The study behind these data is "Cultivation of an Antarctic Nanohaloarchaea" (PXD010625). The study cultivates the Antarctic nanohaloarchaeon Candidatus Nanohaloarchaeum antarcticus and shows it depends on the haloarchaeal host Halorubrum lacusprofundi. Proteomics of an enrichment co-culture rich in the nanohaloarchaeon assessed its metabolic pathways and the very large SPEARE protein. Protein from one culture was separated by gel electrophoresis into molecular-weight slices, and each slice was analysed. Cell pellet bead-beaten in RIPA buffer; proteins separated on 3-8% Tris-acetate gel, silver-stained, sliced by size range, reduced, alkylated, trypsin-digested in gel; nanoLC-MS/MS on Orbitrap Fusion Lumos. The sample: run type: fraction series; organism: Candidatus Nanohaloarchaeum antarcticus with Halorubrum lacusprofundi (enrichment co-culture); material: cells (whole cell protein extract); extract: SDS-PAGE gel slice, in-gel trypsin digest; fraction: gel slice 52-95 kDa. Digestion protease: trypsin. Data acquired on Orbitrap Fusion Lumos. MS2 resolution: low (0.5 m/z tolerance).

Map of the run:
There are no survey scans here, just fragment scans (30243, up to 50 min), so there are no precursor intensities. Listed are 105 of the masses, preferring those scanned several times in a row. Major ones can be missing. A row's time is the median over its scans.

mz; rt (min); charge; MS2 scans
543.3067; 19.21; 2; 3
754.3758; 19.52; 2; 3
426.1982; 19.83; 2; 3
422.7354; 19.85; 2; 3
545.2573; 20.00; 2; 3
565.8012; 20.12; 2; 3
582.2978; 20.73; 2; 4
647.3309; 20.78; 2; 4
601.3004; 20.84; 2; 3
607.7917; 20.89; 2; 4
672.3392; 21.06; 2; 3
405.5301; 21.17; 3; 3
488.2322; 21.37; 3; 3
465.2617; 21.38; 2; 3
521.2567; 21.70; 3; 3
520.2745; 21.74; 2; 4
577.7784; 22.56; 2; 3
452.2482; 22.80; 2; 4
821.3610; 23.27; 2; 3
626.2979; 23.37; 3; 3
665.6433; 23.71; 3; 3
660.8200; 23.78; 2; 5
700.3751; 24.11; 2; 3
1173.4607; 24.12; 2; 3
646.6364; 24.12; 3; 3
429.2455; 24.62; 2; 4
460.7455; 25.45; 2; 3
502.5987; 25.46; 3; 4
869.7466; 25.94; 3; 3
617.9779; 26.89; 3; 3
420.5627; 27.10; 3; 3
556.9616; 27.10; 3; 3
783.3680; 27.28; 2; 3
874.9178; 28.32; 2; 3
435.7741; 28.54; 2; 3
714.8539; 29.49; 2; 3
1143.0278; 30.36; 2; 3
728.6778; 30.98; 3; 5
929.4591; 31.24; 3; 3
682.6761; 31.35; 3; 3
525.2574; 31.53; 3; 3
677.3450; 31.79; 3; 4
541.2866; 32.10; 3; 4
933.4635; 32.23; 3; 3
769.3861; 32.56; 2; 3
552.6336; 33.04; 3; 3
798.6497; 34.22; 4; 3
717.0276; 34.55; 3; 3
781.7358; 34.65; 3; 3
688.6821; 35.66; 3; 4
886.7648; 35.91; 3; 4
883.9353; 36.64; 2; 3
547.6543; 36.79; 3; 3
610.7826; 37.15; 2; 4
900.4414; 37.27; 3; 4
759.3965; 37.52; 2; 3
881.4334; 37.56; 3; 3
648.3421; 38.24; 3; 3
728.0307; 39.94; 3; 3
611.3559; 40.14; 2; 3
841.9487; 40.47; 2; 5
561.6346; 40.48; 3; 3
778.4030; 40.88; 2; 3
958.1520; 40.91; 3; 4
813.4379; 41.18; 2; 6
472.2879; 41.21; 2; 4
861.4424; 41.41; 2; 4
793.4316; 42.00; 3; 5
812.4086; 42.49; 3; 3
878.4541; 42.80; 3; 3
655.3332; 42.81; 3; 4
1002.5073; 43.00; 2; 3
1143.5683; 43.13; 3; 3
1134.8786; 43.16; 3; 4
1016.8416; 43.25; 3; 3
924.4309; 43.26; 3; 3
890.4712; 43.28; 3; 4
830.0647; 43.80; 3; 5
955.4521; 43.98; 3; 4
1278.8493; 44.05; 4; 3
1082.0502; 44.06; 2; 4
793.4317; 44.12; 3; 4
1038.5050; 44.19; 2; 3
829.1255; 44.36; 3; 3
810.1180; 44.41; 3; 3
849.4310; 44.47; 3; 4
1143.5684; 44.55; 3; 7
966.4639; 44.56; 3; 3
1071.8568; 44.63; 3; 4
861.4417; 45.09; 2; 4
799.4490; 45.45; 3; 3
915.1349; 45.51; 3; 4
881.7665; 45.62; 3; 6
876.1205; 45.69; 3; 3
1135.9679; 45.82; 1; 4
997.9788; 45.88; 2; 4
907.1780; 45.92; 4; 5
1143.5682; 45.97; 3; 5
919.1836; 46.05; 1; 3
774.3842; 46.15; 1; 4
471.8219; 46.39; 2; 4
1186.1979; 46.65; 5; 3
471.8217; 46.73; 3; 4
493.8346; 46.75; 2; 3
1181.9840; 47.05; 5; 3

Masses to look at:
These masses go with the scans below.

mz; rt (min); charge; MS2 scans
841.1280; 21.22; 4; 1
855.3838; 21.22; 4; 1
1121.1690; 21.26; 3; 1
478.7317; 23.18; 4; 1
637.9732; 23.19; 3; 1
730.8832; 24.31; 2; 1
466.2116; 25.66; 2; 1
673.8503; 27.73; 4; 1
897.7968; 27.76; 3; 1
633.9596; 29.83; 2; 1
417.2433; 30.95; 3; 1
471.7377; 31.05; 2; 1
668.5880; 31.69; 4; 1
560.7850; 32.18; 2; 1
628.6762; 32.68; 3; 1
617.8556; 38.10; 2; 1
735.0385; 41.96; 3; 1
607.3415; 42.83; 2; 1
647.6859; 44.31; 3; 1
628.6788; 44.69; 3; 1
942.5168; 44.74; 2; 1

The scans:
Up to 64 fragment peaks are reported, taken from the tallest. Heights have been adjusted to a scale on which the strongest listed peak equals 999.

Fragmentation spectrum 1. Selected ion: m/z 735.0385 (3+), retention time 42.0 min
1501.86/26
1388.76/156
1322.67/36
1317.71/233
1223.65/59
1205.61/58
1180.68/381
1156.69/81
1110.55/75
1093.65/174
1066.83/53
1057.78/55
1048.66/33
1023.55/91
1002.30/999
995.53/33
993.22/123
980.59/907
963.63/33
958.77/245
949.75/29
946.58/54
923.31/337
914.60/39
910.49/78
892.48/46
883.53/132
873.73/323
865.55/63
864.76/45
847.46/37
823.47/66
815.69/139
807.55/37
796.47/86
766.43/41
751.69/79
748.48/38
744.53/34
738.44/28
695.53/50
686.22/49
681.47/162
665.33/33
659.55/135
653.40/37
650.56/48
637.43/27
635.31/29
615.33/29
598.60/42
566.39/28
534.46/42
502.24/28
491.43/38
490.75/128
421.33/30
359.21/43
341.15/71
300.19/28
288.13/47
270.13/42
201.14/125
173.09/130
Leading candidate: AESAVDELAHSLPSDFLVFR, 99%
Assignments:
1002.30,y(18)^2
980.59,y(8)
1180.68,y(10)
923.31,y(16)^2
873.73,y(15)^2
958.77,y(17)^2
1317.71,y(11)
1093.65,y(9)
681.47,y(5)
1388.76,y(12)
815.69,y(14)^2
659.55,y(11)^2
883.53,y(7)
173.09,a(2)
490.75,y(8)^2
201.14,b(2)
993.22,y(18)-H2O^2
1023.55,b(10)
796.47,y(6)
751.69,y(13)^2
1110.55,b(11)
341.15,b(4)-H2O
865.55,y(7)-H2O
1223.65,b(12)
1205.61,b(12)-H2O
1066.83,y(19)^2
288.13,b(3)
359.21,b(4)
534.46,y(4)
270.13,b(3)-H2O
963.63,y(8)-NH3
421.33,y(3)
1501.86,y(13)

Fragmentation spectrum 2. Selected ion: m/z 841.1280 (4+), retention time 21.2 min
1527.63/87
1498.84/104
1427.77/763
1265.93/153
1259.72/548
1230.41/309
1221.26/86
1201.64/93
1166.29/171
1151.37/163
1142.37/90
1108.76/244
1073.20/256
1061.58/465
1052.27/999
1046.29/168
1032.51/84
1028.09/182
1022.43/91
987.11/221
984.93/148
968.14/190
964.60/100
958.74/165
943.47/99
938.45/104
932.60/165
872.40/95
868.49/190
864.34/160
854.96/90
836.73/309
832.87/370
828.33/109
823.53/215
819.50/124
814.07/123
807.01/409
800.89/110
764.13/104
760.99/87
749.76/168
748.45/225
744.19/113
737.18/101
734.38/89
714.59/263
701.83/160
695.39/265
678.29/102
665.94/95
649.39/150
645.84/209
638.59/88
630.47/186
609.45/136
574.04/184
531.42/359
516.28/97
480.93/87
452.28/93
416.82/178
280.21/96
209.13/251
Leading candidate: AHAEGGGDHAGADAGDSGSDKAPAPTPTDVGSSDRK, 99%
Assignments:
1052.27,b(24)^2
1427.77,y(14)
1259.72,y(12)
1061.58,y(10)
531.42,y(10)^2
1230.41,y(26)^2
836.73,precursor-H2O^4
695.39,b(8) or b(16)^2
714.59,y(14)^2
1073.20,y(22)^2
209.13,b(2)
1108.76,y(23)^2
748.45,y(7)
987.11,y(20)^2
645.84,b(22)^3
868.49,b(20)^2
968.14,b(22)^2
630.47,y(12)^2
574.04,b(13)^2
416.82,b(9)^2
1166.29,y(24)^2
932.60,b(21)^2
1151.37,b(26)^2
701.83,b(24)^3
1265.93,y(27)^2
649.39,y(6)
609.45,b(14)^2
814.07,y(16)^2
1498.84,y(15)
678.29,b(23)^3 or b(8)-NH3
964.60,y(9)
943.47,y(19)^2
516.28,b(12)^2
280.21,b(3)
665.94,y(13)^2
872.40,b(29)^3
1201.64,y(25)^2
452.28,b(10)^2
480.93,b(11)^2
1221.26,y(26)-H2O^2

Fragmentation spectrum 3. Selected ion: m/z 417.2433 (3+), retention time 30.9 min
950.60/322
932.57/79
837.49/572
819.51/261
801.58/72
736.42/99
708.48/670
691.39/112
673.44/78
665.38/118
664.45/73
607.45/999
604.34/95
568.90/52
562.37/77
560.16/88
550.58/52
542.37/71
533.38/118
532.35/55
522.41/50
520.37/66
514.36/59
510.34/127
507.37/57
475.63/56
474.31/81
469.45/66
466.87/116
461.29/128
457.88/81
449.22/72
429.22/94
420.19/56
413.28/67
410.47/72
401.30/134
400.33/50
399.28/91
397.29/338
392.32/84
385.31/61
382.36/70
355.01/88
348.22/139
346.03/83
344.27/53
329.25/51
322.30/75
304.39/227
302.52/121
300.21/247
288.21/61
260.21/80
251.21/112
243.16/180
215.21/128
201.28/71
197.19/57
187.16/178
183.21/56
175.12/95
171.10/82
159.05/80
Leading candidate: IGELETPIHLK, 99%
Assignments:
607.45,y(5)
708.48,y(6)
837.49,y(7)
397.29,y(3)
950.60,y(8)
819.51,y(7)-H2O
300.21,b(3)
304.39,y(5)^2
243.16,y(2)-NH3
510.34,y(4)
466.87,y(8)-H2O^2
355.01,y(6)^2
171.10,b(2)
260.21,y(2)
932.57,y(8)-H2O
322.30,b(6)^2
542.37,b(5)
413.28,b(4)
385.31,a(4)
568.90,y(10)^2

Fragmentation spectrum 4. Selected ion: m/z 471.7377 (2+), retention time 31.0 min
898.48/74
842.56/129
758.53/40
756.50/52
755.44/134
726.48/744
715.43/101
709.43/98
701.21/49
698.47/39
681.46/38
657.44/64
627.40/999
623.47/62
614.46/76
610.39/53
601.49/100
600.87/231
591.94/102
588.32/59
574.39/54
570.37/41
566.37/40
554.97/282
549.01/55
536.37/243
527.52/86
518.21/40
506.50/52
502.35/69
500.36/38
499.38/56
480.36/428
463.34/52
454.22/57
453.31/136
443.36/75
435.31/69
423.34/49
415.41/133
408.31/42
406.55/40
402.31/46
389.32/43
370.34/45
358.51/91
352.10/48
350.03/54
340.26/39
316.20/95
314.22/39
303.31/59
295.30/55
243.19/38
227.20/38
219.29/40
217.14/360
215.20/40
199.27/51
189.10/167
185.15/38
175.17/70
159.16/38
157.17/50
Leading candidate: SEVFGFTR, 99%
Assignments:
627.40,y(5)
726.48,y(6)
480.36,y(4)
217.14,b(2)
189.10,a(2)
709.43,y(6)-NH3
316.20,b(3)
175.17,y(1)
435.31,a(4)
502.35,b(5)-H2O
610.39,y(5)-NH3
157.17,y(1)-H2O
423.34,y(3)
314.22,y(5)^2

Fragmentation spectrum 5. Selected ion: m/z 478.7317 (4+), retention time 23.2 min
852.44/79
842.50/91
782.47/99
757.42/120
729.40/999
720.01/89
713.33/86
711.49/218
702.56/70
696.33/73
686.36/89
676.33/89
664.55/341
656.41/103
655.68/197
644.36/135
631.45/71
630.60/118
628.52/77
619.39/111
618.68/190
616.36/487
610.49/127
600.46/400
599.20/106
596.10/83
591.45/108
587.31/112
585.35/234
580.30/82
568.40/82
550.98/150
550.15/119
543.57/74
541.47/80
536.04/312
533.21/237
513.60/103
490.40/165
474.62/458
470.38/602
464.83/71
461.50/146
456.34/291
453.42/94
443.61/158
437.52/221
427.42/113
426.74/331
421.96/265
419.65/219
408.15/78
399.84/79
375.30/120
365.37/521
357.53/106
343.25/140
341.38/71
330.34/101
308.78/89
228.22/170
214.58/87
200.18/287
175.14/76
Leading candidate: GREIEQETRHWDEAR, 99%
Assignments:
474.62,precursor-H2O^4
600.46,y(9)^2
664.55,y(10)^2
536.04,y(8)^2
456.34,b(4)
421.96,b(7)^2
585.35,b(5)
228.22,y(2)-H2O
490.40,y(4)
343.25,b(3)
375.30,y(3)
842.50,b(7)
676.33,y(5)
713.33,b(6)
568.40,b(5)-NH3
175.14,y(1)
696.33,b(6)-NH3

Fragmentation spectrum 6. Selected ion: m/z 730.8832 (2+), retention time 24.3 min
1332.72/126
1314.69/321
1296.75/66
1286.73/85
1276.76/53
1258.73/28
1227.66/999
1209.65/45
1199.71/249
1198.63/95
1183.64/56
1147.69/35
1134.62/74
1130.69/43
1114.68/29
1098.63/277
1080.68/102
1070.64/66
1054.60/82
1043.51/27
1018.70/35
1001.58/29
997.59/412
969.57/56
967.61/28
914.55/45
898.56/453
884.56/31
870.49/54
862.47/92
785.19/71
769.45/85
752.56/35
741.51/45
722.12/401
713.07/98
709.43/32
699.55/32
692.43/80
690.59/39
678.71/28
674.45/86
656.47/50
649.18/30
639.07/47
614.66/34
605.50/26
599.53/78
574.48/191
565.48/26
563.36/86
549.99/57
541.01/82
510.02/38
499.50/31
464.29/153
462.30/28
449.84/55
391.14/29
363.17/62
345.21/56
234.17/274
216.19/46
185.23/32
Leading candidate: LAEERGIEVTESK, 99%
Assignments:
1227.66,b(11)
898.56,b(8)
997.59,b(9)
722.12,precursor-H2O^2
1314.69,b(12)
1098.63,b(10)
234.17,y(2)
1199.71,a(11)
574.48,y(10)^2
464.29,y(4)
1080.68,b(10)-H2O
862.47,y(8)
563.36,y(5)
674.45,y(12)^2 or y(6)-H2O
769.45,b(7)
1286.73,a(12)
541.01,b(10)-H2O^2
692.43,y(6)
1070.64,a(10)
1296.75,b(12)-H2O
363.17,y(3)
969.57,a(9)
345.21,y(3)-H2O
870.49,a(8)
1276.76,y(11)
656.47,b(6)
216.19,y(2)-H2O
1209.65,b(11)-H2O
741.51,a(7)
1130.69,y(10)-NH3
510.02,y(9)^2
1147.69,y(10)
1018.70,y(9)
752.56,b(7)-NH3
185.23,b(2)
1001.58,y(9)-NH3
1258.73,y(11)-H2O

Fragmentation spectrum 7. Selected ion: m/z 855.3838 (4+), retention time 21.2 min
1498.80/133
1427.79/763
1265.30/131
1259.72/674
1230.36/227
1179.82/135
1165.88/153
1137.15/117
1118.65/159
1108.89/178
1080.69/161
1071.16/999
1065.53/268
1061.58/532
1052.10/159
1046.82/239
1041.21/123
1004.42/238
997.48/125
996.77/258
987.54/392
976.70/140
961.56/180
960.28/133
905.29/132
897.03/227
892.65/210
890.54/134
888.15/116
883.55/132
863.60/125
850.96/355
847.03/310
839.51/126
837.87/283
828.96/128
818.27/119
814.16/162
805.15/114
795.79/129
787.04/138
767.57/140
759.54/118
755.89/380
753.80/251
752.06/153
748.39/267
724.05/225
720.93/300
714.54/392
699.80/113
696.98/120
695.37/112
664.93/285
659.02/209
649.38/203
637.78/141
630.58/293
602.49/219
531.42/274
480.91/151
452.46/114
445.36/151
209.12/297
Leading candidate: AHAEGGGDH(+57.02)AGADAGDSGSDKAPAPTPTDVGSSDRK, 40% / AHAEGGGD(+57.02)HAGADAGDSGSDKAPAPTPTDVGSSDRK, 10% / AHAEGGGDHAGAD(+57.02)AGDSGSDKAPAPTPTDVGSSDRK, 5% / AHAE(+57.02)GGGDHAGADAGDSGSDKAPAPTPTDVGSSDRK, 5%
Localization is not certain.
Assignments under the best match:
1071.16,y(34)^3
1427.79,y(14)
1259.72,y(12)
1061.58,y(10)
714.54,y(14)^2
850.96,precursor-H2O^4
720.93,b(24)^3
209.12,b(2)
630.58,y(12)^2
664.93,b(22)^3
748.39,y(7)
996.77,b(22)^2
1004.42,y(32)^3
1230.36,y(26)^2
897.03,b(20)^2
724.05,b(16)^2
602.49,b(13)^2
649.38,y(6)
1108.89,y(23)^2
814.16,y(16)^2
1080.69,b(24)^2
445.36,b(9)^2
480.91,b(10)^2
637.78,b(14)^2
767.57,b(17)^2
787.04,b(18)-H2O^2 or b(26)^3
1179.82,b(26)^2
1498.80,y(15)
839.51,b(19)^2
863.60,y(8)
696.98,y(21)^3 or b(23)^3
695.37,b(8)

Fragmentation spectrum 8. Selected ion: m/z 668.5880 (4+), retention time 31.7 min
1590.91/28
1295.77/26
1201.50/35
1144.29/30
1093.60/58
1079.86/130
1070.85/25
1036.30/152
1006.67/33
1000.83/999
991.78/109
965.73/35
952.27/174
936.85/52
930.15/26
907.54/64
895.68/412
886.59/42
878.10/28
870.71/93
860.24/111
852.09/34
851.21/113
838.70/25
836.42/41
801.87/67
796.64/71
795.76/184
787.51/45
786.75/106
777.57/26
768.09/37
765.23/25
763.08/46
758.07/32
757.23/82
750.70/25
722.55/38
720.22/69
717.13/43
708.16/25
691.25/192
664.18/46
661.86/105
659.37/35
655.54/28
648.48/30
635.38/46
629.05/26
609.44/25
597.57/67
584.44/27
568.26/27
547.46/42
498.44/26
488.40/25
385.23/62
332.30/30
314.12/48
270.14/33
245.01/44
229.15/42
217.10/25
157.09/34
Leading candidate: GVLDESAPLAQGSHSDSILYRVDGGK, 90%
Assignments:
1000.83,y(19)^2
895.68,y(17)^2
691.25,y(20)^3
795.76,y(15)^2 or y(23)-H2O^3
952.27,y(18)^2
1036.30,y(20)^2
1079.86,y(21)^2
851.21,y(16)-H2O^2
860.24,y(16)^2
991.78,y(19)-H2O^2
786.75,y(15)-H2O^2
757.23,y(22)-H2O^3
907.54,y(8)
385.23,b(4)
1201.50,y(23)^2
157.09,b(2)
270.14,b(3)
1144.29,y(22)^2
1590.91,y(15)

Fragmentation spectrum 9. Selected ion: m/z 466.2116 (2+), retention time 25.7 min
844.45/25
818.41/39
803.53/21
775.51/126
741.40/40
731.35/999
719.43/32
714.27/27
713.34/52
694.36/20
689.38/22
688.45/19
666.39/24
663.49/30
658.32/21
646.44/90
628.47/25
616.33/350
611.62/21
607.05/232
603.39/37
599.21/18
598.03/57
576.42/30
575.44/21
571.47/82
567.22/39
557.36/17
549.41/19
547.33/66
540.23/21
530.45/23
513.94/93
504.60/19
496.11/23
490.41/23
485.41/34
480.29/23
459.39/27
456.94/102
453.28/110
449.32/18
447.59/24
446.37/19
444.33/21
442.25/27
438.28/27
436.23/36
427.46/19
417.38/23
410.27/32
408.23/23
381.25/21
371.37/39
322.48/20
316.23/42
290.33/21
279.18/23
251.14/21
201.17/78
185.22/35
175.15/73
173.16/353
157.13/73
Leading candidate: LSDYDYR, 85%
Assignments:
731.35,y(5)
173.16,a(2)
616.33,y(4)
453.28,y(3)
456.94,precursor-H2O^2
201.17,b(2)
157.13,y(1)-H2O
175.15,y(1)
713.34,y(5)-H2O
316.23,b(3)
818.41,y(6)
436.23,y(3)-NH3

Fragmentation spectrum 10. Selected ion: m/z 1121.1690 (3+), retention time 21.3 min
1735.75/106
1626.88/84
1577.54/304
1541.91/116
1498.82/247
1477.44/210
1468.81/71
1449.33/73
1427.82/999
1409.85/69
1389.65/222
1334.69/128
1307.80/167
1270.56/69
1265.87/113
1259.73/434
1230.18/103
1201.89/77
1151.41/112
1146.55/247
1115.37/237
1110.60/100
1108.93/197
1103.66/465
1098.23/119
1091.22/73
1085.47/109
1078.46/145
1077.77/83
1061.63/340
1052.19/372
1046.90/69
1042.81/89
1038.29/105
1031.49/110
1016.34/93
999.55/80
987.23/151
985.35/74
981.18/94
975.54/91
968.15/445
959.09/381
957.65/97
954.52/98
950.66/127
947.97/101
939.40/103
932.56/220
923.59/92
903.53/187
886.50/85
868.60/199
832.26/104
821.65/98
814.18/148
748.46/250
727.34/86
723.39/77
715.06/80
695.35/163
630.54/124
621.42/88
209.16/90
Same neutral mass as scan 2, at another charge and at about the same time. The peaks in common include that scan's y(14), y(15), y(16)^2, y(20)^2, y(23)^2, y(25)^2, y(26)^2 and y(27)^2.
Leading candidate: AHAEGGGDHAGADAGDSGSDKAPAPTPTDVGSSDRK, 90%
Assignments:
1427.82,y(14)
968.15,b(22)^2
1259.73,y(12)
959.09,b(22)-H2O^2
1052.19,b(24)^2
1061.63,y(10)
1577.54,y(34)^2
748.46,y(7)
1498.82,y(15)
1146.55,b(13)
1115.37,precursor-H2O^3
1389.65,b(16)
932.56,b(21)^2
1477.44,y(32)^2
868.60,b(20)^2
1108.93,y(23)^2
903.53,b(10)
1307.80,b(29)^2
695.35,b(8)
987.23,y(20)^2
814.18,y(16)^2
630.54,y(12)^2
1541.91,y(33)^2
1265.87,y(27)^2
1151.41,b(26)^2
1031.49,b(12)
1735.75,b(20)
1230.18,y(26)^2
1016.34,b(23)^2
923.59,b(21)-H2O^2
209.16,b(2)
1626.88,y(16)
1201.89,y(25)^2
985.35,y(32)^3
1409.85,y(14)-H2O

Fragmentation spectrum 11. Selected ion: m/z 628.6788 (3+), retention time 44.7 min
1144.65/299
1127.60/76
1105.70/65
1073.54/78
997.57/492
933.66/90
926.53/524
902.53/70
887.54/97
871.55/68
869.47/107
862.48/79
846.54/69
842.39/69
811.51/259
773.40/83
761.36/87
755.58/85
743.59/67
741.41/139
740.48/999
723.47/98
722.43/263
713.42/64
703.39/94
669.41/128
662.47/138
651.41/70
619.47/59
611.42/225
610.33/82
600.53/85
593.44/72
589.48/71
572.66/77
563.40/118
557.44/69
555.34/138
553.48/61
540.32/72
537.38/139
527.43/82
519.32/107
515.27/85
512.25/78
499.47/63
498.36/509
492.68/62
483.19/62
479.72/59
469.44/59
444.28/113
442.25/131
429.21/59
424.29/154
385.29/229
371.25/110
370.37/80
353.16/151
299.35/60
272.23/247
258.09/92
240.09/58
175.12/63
Leading candidate: EQLAINAFADALEIIPR, 98%
Assignments:
740.48,y(6)
926.53,y(8)
498.36,y(4)
997.57,y(9)
1144.65,y(10) or b(11)
811.51,y(7)
272.23,y(2)
385.29,y(3)
424.29,b(4)-H2O
353.16,b(3)-H2O
741.41,y(6) M+1
537.38,b(10)^2 or b(5)-H2O
555.34,b(5)
442.25,b(4)
669.41,b(6)
444.28,b(8)^2
371.25,b(3)
887.54,b(8)
258.09,b(2)
610.33,y(5)-NH3
1073.54,b(10)
651.41,b(6)-H2O
846.54,b(16)-H2O^2
175.12,y(1)
479.72,b(9)^2
240.09,b(2)-H2O

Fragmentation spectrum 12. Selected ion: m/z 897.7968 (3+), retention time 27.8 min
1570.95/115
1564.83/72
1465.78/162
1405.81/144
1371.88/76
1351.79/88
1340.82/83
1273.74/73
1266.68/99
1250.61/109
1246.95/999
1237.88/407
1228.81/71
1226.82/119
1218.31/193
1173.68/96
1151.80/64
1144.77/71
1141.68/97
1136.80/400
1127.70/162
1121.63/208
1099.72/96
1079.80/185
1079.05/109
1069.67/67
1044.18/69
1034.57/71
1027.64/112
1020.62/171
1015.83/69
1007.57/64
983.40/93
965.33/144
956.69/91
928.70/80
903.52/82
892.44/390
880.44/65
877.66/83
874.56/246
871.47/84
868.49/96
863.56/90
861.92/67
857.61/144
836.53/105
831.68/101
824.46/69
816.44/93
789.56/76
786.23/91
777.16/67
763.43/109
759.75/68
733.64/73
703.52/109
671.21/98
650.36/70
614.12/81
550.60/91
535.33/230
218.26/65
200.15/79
Leading candidate: AKGYGGVRPQIVNTETKELDMGEAK, 99%
Assignments:
1246.95,y(23)^2
1237.88,b(23)^2
1136.80,y(21)^2
892.44,y(8)
874.56,y(8)-H2O or y(24)^3
535.33,y(5)
1121.63,y(10)
1218.31,y(22)^2
1079.80,y(19)^2
1020.62,y(9)
1127.70,b(11)
1465.78,y(13)
965.33,b(18)^2
1226.82,b(12)
1570.95,b(15)
763.43,y(7)
1079.05,b(20)^2
1250.61,y(11)
836.53,b(16)^2
831.68,y(23)^3
671.21,b(13)^2
868.49,b(9)-H2O or y(24)-H2O^3
1099.72,a(11) or y(20)-NH3^2
786.23,b(15)^2
1351.79,y(12)
1340.82,b(13)
903.52,y(16)^2
614.12,b(12)^2
789.56,b(8)
733.64,y(13)^2
1564.83,y(14)
1144.77,b(21)^2
1228.81,b(23)-H2O^2
650.36,y(6)
218.26,y(2)

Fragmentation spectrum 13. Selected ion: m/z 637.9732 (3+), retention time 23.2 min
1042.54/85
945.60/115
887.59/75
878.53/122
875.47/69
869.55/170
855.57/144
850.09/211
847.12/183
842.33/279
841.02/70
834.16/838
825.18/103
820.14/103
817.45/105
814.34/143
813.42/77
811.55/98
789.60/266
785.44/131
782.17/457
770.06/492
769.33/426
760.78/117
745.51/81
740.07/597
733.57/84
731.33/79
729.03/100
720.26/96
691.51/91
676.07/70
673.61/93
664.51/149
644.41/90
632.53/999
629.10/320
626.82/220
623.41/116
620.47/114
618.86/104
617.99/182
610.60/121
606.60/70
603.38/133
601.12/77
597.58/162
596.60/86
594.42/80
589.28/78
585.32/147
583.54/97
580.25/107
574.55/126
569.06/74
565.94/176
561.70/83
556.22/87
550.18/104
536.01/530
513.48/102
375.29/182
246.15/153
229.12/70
The same neutral mass as scan 5, at another charge and at about the same time. Recurring here: that scan's b(5), b(7), y(3), y(5), y(8)^2 and y(10)^2.
Leading candidate: GREIEQETRHWDEAR, 99%
Assignments:
834.16,b(13)^2
536.01,y(8)^2
769.33,b(12)^2
842.33,b(7)
850.09,y(13)^2
375.29,y(3)
869.55,b(14)^2
246.15,y(2)
664.51,y(10)^2
585.32,b(5)
785.44,y(12)^2
513.48,b(12)^3
729.03,y(11)^2
813.42,y(6)
676.07,y(5)
841.02,y(13)-H2O^2

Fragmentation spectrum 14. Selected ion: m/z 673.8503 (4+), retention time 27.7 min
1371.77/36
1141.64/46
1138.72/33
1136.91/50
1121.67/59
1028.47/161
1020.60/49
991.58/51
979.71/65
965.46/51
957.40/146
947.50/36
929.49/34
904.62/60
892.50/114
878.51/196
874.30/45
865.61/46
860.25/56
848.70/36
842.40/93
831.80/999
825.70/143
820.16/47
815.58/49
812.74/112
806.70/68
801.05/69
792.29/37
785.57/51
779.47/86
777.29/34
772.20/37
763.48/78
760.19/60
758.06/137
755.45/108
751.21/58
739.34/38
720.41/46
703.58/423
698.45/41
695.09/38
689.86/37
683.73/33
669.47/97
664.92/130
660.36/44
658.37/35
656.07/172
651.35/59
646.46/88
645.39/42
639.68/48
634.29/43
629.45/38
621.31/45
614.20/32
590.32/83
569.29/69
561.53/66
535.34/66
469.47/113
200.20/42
Leading candidate: AKGYGGVRPQIVNTETKELDMGEAK at M+1, 98%
Assignments:
831.80,y(23)^3
825.70,b(23)^3 or y(23)-H2O^3
892.50,y(8)
812.74,y(22)^3
669.47,precursor-H2O^4
763.48,y(7)
535.34,y(5)
561.53,y(10)^2
1121.67,y(10)
1136.91,y(21)^2
1020.60,y(9)
614.20,b(12)^2

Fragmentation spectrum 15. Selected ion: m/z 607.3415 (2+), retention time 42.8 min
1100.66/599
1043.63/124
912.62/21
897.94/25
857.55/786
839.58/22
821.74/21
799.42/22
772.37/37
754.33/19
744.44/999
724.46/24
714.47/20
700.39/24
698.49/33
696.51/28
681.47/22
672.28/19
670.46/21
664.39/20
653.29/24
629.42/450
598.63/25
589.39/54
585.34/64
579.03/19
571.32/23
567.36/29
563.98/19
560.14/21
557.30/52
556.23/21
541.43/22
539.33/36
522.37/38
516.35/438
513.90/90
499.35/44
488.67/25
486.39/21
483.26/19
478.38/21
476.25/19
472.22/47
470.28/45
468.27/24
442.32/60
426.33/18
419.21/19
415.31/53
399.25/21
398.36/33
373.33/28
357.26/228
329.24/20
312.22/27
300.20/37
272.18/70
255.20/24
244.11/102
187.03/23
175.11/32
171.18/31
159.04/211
Leading candidate: IGWLDLPMLR, 99%
Assignments:
744.44,y(6)
857.55,y(7)
1100.66,y(9)
629.42,y(5)
516.35,y(4)
357.26,b(3)
159.04,immonium W
1043.63,y(8)
585.34,b(5)
442.32,a(4)
470.28,b(4)
499.35,y(4)-NH3
522.37,y(8)^2
698.49,b(6)
175.11,y(1)
171.18,b(2)
567.36,b(5)-H2O
839.58,y(7)-H2O
670.46,a(6)
329.24,a(3)
419.21,y(3)

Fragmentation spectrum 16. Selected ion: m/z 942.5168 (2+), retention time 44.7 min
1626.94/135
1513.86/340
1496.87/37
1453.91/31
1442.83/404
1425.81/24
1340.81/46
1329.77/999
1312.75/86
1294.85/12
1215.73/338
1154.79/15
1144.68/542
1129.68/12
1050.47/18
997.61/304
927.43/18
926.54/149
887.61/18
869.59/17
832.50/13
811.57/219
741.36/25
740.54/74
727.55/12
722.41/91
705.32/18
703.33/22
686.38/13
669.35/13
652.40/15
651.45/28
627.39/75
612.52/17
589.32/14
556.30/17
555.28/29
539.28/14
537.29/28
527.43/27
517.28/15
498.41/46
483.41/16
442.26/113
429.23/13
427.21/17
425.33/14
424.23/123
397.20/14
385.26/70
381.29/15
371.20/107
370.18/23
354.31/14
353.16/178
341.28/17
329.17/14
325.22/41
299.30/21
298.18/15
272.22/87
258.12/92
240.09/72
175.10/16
Same neutral mass as scan 11, at another charge and at about the same time. Shared peaks include scan 11's b(6), y(2), y(3), y(4), y(6), y(7), y(8) and y(9).
Leading candidate: EQLAINAFADALEIIPR, 99%
Assignments:
1329.77,y(12)
1144.68,y(10)
1442.83,y(13)
1513.86,y(14)
1215.73,y(11)
997.61,y(9)
811.57,y(7)
353.16,b(3)-H2O
926.54,y(8)
1626.94,y(15)
424.23,b(4)-H2O
442.26,b(4)
371.20,b(3)
258.12,b(2)
722.41,b(7)-H2O
272.22,y(2)
1312.75,y(12)-NH3
627.39,y(5)
740.54,y(6)
240.09,b(2)-H2O
385.26,y(3)
498.41,y(4)
1496.87,y(14)-NH3
555.28,b(5)
651.45,b(6)-H2O
537.29,b(5)-H2O
527.43,a(5)
741.36,y(6) M+1
1425.81,y(13)-NH3
927.43,y(8) M+1
669.35,b(6)

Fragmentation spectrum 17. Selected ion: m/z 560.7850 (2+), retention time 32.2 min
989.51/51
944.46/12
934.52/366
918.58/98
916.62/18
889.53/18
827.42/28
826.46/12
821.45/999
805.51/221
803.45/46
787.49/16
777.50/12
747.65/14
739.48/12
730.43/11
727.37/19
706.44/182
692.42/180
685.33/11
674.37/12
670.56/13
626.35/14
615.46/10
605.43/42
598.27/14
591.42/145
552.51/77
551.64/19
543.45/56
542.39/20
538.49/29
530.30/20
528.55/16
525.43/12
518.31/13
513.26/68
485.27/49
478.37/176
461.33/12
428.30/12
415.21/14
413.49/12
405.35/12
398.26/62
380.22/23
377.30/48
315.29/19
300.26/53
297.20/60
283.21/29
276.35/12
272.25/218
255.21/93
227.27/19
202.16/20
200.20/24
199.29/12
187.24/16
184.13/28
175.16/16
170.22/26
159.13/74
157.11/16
Leading candidate: WLDDLTTTR, 99%
Assignments:
821.45,y(7)
934.52,y(8)
272.25,a(2)
706.44,y(6)
478.37,y(4)
591.42,y(5)
918.58,a(8)
513.26,b(4)-NH3
398.26,b(3)-NH3
300.26,b(2)
377.30,y(3)
803.45,y(7)-H2O
283.21,b(2)-NH3
827.42,b(7)-H2O
530.30,b(4)

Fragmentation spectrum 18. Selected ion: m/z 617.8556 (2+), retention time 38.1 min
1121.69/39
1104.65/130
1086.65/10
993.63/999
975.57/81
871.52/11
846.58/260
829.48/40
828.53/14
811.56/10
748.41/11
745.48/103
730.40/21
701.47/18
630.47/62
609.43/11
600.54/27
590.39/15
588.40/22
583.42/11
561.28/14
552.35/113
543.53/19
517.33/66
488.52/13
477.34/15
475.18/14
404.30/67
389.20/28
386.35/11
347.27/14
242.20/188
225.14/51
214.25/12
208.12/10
Leading candidate: LQFTDILGTVK, 99%
Assignments:
993.63,y(9)
846.58,y(8)
242.20,b(2)
1104.65,y(10)-NH3
552.35,y(10)-H2O^2
745.48,y(7)
975.57,y(9)-H2O
404.30,y(4)
517.33,y(5)
630.47,y(6)
225.14,b(2)-NH3
829.48,y(8)-NH3
1121.69,y(10)
389.20,b(3)
588.40,b(5)-NH3
828.53,y(8)-H2O
347.27,y(3)

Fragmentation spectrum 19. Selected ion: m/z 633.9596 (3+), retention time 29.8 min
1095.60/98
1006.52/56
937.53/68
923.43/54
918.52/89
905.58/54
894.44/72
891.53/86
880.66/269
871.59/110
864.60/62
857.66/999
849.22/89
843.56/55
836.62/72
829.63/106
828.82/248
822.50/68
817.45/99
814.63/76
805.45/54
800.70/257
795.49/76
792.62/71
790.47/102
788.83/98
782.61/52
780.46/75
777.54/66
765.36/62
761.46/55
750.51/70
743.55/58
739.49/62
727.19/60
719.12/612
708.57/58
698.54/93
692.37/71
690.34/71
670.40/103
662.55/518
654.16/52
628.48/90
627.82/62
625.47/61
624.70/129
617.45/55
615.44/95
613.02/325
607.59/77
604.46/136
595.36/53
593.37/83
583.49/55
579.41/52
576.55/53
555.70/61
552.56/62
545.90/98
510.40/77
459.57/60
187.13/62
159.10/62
Leading candidate: GEGGYLVNGEGERFMER, 90%
Assignments:
857.66,y(15)^2
719.12,y(12)^2
662.55,y(11)^2
613.02,y(10)^2
800.70,y(13)^2
828.82,y(14)^2
187.13,b(2)
159.10,a(2)
555.70,y(9)^2

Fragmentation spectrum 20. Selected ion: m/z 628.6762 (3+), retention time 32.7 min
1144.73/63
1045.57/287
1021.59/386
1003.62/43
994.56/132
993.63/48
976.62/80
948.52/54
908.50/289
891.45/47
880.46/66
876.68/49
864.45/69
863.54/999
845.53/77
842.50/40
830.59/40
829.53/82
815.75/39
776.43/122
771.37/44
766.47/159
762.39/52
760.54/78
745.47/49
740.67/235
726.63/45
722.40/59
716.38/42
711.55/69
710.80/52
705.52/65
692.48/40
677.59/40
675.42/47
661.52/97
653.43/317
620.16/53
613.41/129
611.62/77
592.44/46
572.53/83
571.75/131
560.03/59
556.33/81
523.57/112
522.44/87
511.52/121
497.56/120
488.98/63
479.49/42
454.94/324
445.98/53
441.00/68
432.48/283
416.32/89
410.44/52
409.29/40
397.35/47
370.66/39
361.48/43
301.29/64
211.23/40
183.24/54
Leading candidate: KGQTHSTPAIPIMLAYR, 90%
Assignments:
863.54,y(7)
1021.59,b(10)
454.94,b(9)^2
653.43,y(5)
908.50,b(9)
432.48,y(7)^2
766.47,y(6)
511.52,b(10)^2
522.44,y(4)
976.62,y(8)
845.53,y(7)-H2O
864.45,y(7) M+1
488.98,y(8)^2
1144.73,y(10)
722.40,b(7)-H2O
560.03,b(11)^2
891.45,b(9)-NH3
397.35,b(4)-H2O
1003.62,b(10)-H2O
409.29,y(3)

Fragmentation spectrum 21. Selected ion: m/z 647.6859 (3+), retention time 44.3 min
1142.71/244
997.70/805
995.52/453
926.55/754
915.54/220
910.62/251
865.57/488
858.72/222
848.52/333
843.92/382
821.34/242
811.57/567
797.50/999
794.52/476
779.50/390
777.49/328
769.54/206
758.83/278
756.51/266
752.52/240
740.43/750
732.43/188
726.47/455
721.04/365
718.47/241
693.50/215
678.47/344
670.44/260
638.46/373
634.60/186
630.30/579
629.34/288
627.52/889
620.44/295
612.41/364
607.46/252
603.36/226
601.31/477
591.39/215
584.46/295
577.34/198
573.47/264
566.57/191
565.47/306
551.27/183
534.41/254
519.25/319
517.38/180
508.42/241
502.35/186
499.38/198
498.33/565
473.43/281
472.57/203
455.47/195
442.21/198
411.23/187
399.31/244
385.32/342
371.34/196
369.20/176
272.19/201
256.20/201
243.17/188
Leading candidate: unknown

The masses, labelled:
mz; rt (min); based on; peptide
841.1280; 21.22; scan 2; AHAEGGGDHAGADAGDSGSDKAPAPTPTDVGSSDRK
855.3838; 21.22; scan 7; AHAEGGGDH(+57.02)AGADAGDSGSDKAPAPTPTDVGSSDRK (only a guess)
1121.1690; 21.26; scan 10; AHAEGGGDHAGADAGDSGSDKAPAPTPTDVGSSDRK
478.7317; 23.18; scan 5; GREIEQETRHWDEAR
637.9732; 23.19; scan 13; GREIEQETRHWDEAR
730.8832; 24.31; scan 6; LAEERGIEVTESK
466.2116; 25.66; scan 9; LSDYDYR
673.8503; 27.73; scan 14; AKGYGGVRPQIVNTETKELDMGEAK at M+1
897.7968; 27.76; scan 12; AKGYGGVRPQIVNTETKELDMGEAK
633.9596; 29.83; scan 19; GEGGYLVNGEGERFMER
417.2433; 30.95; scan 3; IGELETPIHLK
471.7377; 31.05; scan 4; SEVFGFTR
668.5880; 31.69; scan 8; GVLDESAPLAQGSHSDSILYRVDGGK
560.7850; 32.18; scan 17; WLDDLTTTR
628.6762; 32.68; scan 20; KGQTHSTPAIPIMLAYR
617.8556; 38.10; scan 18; LQFTDILGTVK
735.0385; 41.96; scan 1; AESAVDELAHSLPSDFLVFR
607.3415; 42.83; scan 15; IGWLDLPMLR
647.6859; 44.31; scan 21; not assigned
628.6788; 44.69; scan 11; EQLAINAFADALEIIPR
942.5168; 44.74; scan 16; EQLAINAFADALEIIPR